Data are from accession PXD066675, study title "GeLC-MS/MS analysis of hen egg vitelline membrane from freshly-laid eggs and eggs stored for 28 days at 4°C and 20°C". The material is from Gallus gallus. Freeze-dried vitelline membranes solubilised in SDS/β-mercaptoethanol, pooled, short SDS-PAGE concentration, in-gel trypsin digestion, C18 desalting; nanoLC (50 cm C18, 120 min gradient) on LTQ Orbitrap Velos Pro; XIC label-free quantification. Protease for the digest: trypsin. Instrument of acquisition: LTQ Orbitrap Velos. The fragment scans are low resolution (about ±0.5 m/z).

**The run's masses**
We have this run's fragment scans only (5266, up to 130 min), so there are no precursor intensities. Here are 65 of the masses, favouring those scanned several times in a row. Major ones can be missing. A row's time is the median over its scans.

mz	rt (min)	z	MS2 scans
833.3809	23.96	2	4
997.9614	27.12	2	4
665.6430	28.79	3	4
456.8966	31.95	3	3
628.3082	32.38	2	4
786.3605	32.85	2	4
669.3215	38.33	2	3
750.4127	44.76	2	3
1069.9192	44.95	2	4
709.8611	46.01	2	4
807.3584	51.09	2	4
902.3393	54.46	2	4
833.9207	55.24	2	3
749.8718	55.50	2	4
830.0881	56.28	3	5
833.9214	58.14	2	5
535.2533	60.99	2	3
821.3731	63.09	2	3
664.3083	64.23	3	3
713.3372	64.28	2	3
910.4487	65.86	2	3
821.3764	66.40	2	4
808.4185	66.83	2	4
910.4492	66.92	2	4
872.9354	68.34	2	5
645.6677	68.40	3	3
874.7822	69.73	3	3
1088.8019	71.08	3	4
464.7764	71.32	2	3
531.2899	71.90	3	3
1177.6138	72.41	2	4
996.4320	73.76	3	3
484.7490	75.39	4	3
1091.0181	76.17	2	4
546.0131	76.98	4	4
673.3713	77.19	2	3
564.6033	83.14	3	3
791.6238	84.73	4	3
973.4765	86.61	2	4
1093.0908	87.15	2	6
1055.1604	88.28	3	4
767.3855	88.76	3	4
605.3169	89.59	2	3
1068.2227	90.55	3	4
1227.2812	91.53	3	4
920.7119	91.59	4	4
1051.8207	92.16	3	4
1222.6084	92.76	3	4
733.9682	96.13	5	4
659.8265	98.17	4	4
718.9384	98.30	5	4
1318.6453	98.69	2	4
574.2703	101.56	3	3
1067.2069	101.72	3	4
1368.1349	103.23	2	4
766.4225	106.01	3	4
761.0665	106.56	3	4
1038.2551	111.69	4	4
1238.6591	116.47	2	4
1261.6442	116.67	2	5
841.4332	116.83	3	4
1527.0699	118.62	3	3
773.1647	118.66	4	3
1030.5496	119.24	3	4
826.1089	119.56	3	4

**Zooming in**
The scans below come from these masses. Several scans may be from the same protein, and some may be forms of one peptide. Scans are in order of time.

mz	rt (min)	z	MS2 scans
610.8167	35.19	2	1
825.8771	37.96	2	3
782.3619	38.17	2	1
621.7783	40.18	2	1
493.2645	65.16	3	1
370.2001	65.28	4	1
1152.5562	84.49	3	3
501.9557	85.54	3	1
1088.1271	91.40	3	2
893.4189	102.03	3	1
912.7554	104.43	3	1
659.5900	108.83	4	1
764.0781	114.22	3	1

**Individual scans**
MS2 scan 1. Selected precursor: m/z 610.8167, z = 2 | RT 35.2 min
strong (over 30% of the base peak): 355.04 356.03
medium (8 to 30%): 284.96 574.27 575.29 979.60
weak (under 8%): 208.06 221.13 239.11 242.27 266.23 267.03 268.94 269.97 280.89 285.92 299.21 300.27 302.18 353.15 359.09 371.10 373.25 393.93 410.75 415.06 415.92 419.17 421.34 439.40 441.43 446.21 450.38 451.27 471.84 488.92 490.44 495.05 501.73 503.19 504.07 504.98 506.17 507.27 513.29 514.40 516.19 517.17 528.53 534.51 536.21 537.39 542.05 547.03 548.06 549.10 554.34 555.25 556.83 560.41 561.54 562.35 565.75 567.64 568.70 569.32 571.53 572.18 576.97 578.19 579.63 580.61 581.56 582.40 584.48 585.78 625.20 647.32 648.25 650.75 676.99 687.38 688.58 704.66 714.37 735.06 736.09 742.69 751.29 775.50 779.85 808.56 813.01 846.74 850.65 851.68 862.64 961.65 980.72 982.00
Ranking: {"LQEYIGASPSR": 0.99}
Ion assignments:
242.27: b2+
359.09: y3+
371.10: b3+
446.21: y4+
506.17: a4+
516.19: b4-H2O+
574.27: y6+
575.29: y6+ M+1
647.32: b5+
648.25: b5+ M+1
775.50: b7+
979.60: y9+
980.72: y9+ M+1

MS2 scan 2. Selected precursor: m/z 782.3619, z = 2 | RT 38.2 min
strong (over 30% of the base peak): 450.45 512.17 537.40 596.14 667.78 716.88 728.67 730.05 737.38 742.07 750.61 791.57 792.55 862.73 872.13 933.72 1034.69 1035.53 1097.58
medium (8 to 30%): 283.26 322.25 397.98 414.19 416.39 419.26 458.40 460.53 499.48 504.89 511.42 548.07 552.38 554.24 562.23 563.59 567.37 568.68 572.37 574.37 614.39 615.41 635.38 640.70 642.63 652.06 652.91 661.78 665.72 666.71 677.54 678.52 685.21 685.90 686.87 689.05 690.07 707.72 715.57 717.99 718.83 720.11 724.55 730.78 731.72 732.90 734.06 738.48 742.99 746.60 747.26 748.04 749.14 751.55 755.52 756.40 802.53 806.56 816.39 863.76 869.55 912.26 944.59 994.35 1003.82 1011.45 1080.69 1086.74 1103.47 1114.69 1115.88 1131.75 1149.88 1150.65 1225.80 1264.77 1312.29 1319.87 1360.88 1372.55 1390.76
Ranking: {"QGGGDDTAANNIQFR": 0.99}
Ion assignments:
283.26: b4-NH3+
322.25: y2+
450.45: y3+
563.59: y4+
614.39: b7-NH3+
677.54: y5+
755.52: b9-H2O+
756.40: b9-H2O+ M+1
791.57: y6+
862.73: y7+
863.76: y7+ M+1
869.55: b10-H2O+
933.72: y8+
1034.69: y9+
1035.53: y9+ M+1
1114.69: b12+
1115.88: b12+ M+1
1131.75: y10-H2O+
1149.88: y10+
1264.77: y11+

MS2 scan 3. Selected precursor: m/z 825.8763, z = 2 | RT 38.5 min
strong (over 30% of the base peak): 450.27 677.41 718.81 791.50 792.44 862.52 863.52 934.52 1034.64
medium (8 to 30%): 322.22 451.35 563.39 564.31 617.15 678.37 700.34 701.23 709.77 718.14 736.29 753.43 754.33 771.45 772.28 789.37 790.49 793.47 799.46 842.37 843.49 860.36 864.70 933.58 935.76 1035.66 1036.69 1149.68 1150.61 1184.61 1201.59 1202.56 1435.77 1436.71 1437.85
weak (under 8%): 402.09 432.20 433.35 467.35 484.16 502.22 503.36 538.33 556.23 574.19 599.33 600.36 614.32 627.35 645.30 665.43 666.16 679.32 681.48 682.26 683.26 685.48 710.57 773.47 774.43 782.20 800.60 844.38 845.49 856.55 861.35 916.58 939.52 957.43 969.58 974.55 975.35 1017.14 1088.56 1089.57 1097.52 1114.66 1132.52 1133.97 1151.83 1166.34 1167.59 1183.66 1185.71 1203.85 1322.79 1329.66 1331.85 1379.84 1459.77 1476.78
Compared with scan 2, this peptide measures about 87.03 Da heavier. Recurring here: that scan's y3+, y4+, y5+, y6+, y7+, y8+, y9+ and y10+. Shifted by that mass: that scan's b12+ to 1201.59 (b13+ here).
Ranking: {"SQGGGDDTAANNIQFR": 0.99}
Ion assignments:
322.22: y2+
432.20: y3-H2O+
433.35: y3-NH3+
450.27: y3+
451.35: y3+ M+1
467.35: y8++
484.16: b6-H2O+
502.22: b6+
563.39: y4+
599.33: b7-H2O+
600.36: b7-NH3+
617.15: b7+
677.41: y5+
678.37: y5+ M+1
700.34: b8-H2O+
718.81: y14++
789.37: b9+
790.49: b9+ M+1
791.50: y6+
842.37: b10-H2O+
843.49: b10-H2O+ M+1
845.49: y7-NH3+
860.36: b10+
861.35: b10+ M+1
862.52: y7+
916.58: y8-NH3+
933.58: y8+
957.43: b11-NH3+
974.55: b11+
1034.64: y9+
1035.66: y9+ M+1
1088.56: b12+
1089.57: b12+ M+1
1132.52: y10-NH3+
1149.68: y10+
1150.61: y10+ M+1
1184.61: b13-NH3+
1185.71: b13-NH3+ M+1
1201.59: b13+
1329.66: b14+
1435.77: y14+
1436.71: y14+ M+1
1476.78: b15+

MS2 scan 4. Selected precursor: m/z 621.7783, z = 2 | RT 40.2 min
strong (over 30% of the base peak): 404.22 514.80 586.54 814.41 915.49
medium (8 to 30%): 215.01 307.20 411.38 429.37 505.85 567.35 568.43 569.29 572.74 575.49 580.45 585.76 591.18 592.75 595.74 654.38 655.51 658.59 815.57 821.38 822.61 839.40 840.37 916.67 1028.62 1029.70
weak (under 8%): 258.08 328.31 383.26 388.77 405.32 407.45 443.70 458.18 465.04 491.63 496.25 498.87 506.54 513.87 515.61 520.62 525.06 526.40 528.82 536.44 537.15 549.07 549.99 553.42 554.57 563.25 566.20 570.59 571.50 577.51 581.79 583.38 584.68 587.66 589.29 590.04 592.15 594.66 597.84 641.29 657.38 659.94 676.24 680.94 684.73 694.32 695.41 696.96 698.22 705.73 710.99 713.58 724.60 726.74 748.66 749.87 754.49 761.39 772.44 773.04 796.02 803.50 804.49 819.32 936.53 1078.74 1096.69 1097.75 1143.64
Ranking: {"VDLTC[+57.0215]SYPC[+57.0215]K": 0.99}
Ion assignments:
307.20: y2+
328.31: b3+
404.22: y3+
405.32: y3+ M+1
411.38: b4-H2O+
429.37: b4+
505.85: y8-H2O++
514.80: y8++
567.35: y4+
589.29: b5+
654.38: y5+
814.41: y6+
815.57: y6+ M+1
821.38: b7-H2O+
839.40: b7+
840.37: b7+ M+1
915.49: y7+
916.67: y7+ M+1
936.53: b8+
1028.62: y8+
1029.70: y8+ M+1
1143.64: y9+

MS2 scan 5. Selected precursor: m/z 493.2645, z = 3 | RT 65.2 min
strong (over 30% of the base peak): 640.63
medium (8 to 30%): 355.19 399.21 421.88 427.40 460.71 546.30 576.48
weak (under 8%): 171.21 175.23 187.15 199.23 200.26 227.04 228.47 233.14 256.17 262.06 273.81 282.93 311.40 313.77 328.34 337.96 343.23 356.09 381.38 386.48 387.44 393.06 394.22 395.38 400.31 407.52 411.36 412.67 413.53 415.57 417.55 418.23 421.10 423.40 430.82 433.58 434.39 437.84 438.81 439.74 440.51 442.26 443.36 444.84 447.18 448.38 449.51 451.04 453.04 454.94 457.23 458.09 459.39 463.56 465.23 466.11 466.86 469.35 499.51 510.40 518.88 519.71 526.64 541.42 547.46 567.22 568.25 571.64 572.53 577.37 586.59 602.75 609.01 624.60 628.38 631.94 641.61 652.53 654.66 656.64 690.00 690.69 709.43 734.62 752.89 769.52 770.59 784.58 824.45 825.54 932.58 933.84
Ranking: {"VVKDVLDYFHSR": 0.99}
Ion assignments:
171.21: a2+
175.23: y1+
199.23: b2+
355.19: y5++
399.21: y3+
400.31: y3+ M+1
427.40: y10+++
442.26: b4+
466.86: b8++
469.35: y7++
518.88: y8++
541.42: b5+
546.30: y4+
547.46: y4+ M+1
576.48: y9++
640.63: y10++
690.00: y11++
709.43: y5+
769.52: b7+
770.59: b7+ M+1
824.45: y6+

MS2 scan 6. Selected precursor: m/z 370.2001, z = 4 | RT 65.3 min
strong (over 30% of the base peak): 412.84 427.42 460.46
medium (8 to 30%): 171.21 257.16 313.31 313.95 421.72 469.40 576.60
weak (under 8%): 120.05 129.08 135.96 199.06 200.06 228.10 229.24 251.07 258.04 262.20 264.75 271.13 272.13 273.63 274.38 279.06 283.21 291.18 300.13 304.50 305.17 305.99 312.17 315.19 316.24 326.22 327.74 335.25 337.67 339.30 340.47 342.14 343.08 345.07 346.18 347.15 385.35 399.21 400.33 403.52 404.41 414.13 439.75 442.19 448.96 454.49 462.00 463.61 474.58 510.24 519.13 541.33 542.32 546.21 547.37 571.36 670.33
Same neutral mass as scan 5, at another charge and at about the same time. The peaks in common include scan 5's b2+, b5+, y3+, y4+, y7++, y9++ and y10+++.
Ranking: {"VVKDVLDYFHSR": 0.99}
Ion assignments:
171.21: a2+
199.06: b2+
262.20: y2+
313.31: y7+++
327.74: b6++
399.21: y3+
400.33: y3+ M+1
412.84: y6++
427.42: y10+++
460.46: y11+++ or y7-H2O++
469.40: y7++
541.33: b5+
542.32: b5+ M+1
546.21: y4+
547.37: y4+ M+1
576.60: y9++

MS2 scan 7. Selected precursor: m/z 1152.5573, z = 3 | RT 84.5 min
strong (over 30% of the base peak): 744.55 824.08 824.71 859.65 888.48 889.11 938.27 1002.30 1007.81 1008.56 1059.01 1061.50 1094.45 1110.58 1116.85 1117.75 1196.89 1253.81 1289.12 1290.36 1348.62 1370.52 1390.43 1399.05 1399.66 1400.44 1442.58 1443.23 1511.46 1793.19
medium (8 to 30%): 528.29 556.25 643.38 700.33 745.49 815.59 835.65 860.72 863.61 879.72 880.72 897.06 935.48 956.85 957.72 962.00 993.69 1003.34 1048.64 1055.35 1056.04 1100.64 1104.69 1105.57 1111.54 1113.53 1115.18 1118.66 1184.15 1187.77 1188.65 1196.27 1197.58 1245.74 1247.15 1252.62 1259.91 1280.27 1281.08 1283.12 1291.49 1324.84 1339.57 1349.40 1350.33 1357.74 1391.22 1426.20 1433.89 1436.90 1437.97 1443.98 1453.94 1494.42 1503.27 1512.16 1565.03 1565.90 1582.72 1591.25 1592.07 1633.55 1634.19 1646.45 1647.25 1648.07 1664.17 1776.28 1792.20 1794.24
Ranking: {"QFC[+57.0215]HSGYANGFALKVEPSQFGRDDTALNGIR": 0.99}
Ion assignments:
556.25: b4-NH3+
643.38: y6+
744.55: y7+
745.49: y7+ M+1
824.08: y15++
859.65: y8+ or y24+++
888.48: y16++
938.27: y17++
1002.30: y18++
1007.81: y28+++
1059.01: y19++
1061.50: b19++
1113.53: y10-NH3+
1187.77: y11+ or y22-NH3++
1196.27: y22++
1289.12: y24++
1370.52: y25++
1399.05: y26++
1442.58: b26++ or y27++
1591.25: y29++
1664.17: y30++

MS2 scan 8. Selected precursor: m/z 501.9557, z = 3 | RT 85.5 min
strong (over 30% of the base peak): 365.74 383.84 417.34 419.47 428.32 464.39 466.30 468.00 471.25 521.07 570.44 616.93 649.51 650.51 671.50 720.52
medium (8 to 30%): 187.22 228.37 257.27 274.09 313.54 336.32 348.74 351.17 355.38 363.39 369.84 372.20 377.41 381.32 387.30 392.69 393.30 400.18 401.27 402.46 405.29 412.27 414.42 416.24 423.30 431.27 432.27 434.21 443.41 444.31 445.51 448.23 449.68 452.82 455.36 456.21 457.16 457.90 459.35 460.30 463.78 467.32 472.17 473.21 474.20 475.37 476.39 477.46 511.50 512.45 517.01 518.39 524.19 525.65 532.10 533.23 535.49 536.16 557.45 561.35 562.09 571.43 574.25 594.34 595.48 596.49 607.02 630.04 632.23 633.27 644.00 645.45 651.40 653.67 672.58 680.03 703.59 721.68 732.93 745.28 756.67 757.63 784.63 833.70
Ranking: {"NKDIVTIANAVFAK": 0.99}
Ion assignments:
383.84: b7-H2O++
417.34: y8++
419.47: b8-H2O++
428.32: b8++
464.39: y4+
468.00: y9++
471.25: b4+
521.07: b10++
535.49: y5+
570.44: b5+ or b11++
644.00: b12++
649.51: y6+
650.51: y6+ M+1
671.50: b6+
672.58: b6+ M+1
720.52: y7+
721.68: y7+ M+1
784.63: b7+

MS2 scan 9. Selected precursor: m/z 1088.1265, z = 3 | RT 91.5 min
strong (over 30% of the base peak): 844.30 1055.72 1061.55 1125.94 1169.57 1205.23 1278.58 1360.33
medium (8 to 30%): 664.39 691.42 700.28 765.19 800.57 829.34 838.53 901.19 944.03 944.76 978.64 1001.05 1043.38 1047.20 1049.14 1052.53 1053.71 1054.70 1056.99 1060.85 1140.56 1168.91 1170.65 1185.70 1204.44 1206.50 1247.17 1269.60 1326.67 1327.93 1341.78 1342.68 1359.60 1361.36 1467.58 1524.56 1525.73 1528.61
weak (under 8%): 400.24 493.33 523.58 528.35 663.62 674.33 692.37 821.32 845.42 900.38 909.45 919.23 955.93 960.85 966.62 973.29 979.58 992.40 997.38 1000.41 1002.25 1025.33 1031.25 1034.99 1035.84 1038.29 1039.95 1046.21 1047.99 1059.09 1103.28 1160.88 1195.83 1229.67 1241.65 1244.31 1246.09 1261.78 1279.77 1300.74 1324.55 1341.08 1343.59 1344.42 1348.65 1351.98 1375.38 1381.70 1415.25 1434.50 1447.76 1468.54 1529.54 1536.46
Ranking: {"QSNSQYM[+15.9949]ASSYLSLSASDWSSHETYTC[+57.0215]R": 0.99}
Ion assignments:
400.24: b4-NH3+
700.28: y5+
800.57: y13++
829.34: y6+
844.30: y14++
900.38: y15++
944.03: y16++
978.64: y25+++
1000.41: y17++
1125.94: y19++
1140.56: y9+
1168.91: y20++
1204.44: y21++
1326.67: y10+
1359.60: y23++ or b12-NH3+
1467.58: y25++
1524.56: y26++
1528.61: y12+
1529.54: y12+ M+1

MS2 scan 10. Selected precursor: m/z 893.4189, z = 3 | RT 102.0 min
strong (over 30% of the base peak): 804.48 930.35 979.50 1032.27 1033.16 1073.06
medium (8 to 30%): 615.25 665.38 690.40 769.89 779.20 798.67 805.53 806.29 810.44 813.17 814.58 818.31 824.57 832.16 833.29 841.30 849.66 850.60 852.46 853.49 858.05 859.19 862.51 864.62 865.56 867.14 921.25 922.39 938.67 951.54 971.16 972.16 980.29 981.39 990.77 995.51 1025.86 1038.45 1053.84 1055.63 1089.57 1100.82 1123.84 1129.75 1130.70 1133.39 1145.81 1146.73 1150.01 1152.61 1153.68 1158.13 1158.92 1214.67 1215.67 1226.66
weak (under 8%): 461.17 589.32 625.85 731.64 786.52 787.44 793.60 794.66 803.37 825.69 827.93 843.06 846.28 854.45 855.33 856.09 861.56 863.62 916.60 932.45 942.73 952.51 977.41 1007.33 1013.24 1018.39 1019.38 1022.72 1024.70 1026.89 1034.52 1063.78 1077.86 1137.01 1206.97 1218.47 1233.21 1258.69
Ranking: {"YSLGNWVC[+57.0215]AAKFESNFNTQATNR": 0.99}
Ion assignments:
461.17: y4+
589.32: y5+
625.85: b11++
690.40: y6+
779.20: y13++
803.37: b7-NH3+
804.48: y7+
805.53: y7+ M+1
814.58: y14++
864.62: b15++
930.35: y16++
951.54: y8+
952.51: y8+ M+1
979.50: y17++
1034.52: b9-NH3+
1129.75: y19++
1152.61: y10+
1153.68: y10+ M+1
1158.13: y20++
1214.67: y21++

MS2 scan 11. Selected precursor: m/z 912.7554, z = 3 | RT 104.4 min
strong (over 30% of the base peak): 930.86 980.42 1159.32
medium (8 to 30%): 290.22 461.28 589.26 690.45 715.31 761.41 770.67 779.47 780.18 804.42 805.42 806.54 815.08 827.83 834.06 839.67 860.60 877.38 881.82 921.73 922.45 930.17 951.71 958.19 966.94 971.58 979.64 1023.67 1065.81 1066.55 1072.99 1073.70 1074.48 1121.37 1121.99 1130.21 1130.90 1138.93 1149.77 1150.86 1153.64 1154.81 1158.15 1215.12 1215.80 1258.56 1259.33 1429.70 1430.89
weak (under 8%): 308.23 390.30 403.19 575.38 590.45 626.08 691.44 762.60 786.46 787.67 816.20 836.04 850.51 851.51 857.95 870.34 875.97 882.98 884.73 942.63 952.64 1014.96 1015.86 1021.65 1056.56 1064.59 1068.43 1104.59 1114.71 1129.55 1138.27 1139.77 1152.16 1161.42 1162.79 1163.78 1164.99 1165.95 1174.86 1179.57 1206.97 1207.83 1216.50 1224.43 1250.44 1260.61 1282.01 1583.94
Against scan 10, the neutral mass is about 58.01 Da heavier. The peaks in common include scan 10's y4+, y5+, y6+, y7+, y13++, y14++ and y21++.
Ranking: {"GYSLGNWVC[+57.0215]AAKFESN[+0.9840]FNTQATNR": 0.90, "GYSLGNWVC[+57.0215]AAKFESNFN[+0.9840]TQATNR": 0.05}
These differ only in where the modification sits.
Ion assignments (top candidate):
290.22: b3-H2O+
308.23: b3+
390.30: y3+
461.28: y4+
575.38: b6-NH3+
589.26: y5+
590.45: y5+ M+1
690.45: y6+
691.44: y6+ M+1
715.31: y12++
761.41: b7-NH3+
762.60: b7-NH3+ M+1
779.47: y13++
786.46: y7-H2O+
804.42: y7+
815.08: y14++
836.04: b15++
839.67: y22+++
850.51: y15++
877.38: b8+
930.86: y16++
958.19: b17-H2O++
966.94: b17++
980.42: y17++
1066.55: y9+
1072.99: y18++
1138.93: b20++
1149.77: y20-H2O++
1153.64: y10+
1154.81: y10+ M+1
1179.57: b11+
1215.12: y21++
1258.56: y22++
1429.70: y12+
1430.89: y12+ M+1
1583.94: b14+

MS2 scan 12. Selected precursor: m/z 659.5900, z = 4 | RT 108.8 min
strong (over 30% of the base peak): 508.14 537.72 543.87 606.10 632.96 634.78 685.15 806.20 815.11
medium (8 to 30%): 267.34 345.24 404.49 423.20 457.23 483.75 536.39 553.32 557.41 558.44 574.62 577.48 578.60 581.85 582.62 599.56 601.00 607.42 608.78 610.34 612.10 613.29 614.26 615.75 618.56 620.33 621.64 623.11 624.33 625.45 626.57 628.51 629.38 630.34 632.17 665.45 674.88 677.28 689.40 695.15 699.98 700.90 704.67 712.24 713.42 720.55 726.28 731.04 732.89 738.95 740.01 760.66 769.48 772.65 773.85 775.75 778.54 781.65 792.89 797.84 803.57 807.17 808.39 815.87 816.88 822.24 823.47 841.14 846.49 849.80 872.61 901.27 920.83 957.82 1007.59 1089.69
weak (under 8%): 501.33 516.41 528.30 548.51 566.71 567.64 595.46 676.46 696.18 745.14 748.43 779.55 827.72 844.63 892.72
Ranking: {"FFQLEINDPYTGPVPLDDKLASR": 0.99}
Ion assignments:
423.20: b3+
508.14: y9++
536.39: b4+
543.87: y15+++
557.41: y5-NH3+ or y10++
574.62: y5+
606.10: y11++
634.78: y12++
665.45: b5+
685.15: y13++ or b11++
689.40: y6+
713.42: b12++
778.54: b6+
779.55: b6+ M+1
806.20: y15-H2O++
815.11: y15++
872.61: y16++
892.72: b7+
1007.59: b8+

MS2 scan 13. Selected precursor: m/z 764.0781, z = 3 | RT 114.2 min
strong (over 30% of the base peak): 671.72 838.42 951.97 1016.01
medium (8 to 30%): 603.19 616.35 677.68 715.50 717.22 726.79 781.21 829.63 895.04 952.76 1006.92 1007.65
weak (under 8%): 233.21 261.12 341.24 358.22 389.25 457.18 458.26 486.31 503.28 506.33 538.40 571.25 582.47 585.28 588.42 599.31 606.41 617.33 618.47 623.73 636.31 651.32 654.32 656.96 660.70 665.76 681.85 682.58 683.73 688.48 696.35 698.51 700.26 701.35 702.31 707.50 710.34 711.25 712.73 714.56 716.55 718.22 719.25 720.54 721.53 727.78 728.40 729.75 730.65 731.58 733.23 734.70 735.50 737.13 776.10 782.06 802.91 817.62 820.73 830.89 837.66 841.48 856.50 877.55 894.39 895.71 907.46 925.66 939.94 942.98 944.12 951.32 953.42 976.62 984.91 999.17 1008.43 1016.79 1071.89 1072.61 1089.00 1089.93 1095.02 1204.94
Ranking: {"IFQNLNGALDEVVLKFENAR": 0.99}
Ion assignments:
233.21: a2+
261.12: b2+
389.25: b3+
503.28: b4+
603.19: y10++
616.35: b5+
617.33: b5+ M+1
636.31: y5+
671.72: y18-H2O+++ or y18-NH3+++
677.68: y18+++
717.22: y12++
726.79: y19+++
781.21: y14++
838.42: y15++
877.55: y7+
951.97: y17++
976.62: y8+
1006.92: y18-H2O++ or y18-NH3++
1016.01: y18++

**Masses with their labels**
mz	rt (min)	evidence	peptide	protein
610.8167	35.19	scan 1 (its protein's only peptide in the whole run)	LQEYIGASPSR	CTSEAL (rests on one peptide)
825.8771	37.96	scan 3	SQGGGDDTAANNIQFR	VMO1
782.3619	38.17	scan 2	QGGGDDTAANNIQFR	VMO1
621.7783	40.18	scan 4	VDLTC[+57.0215]SYPC[+57.0215]K	PIGR
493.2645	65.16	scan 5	VVKDVLDYFHSR	Retinoic acid receptor responder protein 2 (A0A0K0PUH6)
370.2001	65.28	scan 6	VVKDVLDYFHSR	Retinoic acid receptor responder protein 2 (A0A0K0PUH6)
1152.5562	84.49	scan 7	QFC[+57.0215]HSGYANGFALKVEPSQFGRDDTALNGIR	VMO1
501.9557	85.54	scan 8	NKDIVTIANAVFAK	SERPINE2
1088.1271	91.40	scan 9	QSNSQYM[+15.9949]ASSYLSLSASDWSSHETYTC[+57.0215]R	Ig lambda chain C region (P20763)
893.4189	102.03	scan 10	YSLGNWVC[+57.0215]AAKFESNFNTQATNR	LYZ
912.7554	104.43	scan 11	GYSLGNWVC[+57.0215]AAKFESN[+0.9840]FNTQATNR (site uncertain)	LYZ
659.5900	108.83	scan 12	FFQLEINDPYTGPVPLDDKLASR	Long intergenic non-protein coding RNA 954 (A0A8V0XAA5)
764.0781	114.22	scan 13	IFQNLNGALDEVVLKFENAR	PLOD1

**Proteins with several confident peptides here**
- Scans 2, 3 and 7: 3 peptides of Vitelline membrane outer layer protein 1 (VMO1, P41366). These scans cover residues 44-74 and 114-129 of its 183 residues.
- Scans 10 and 11: 2 peptides of Lysozyme C (LYZ, P00698). These scans cover residues 40-63 of its 147 residues.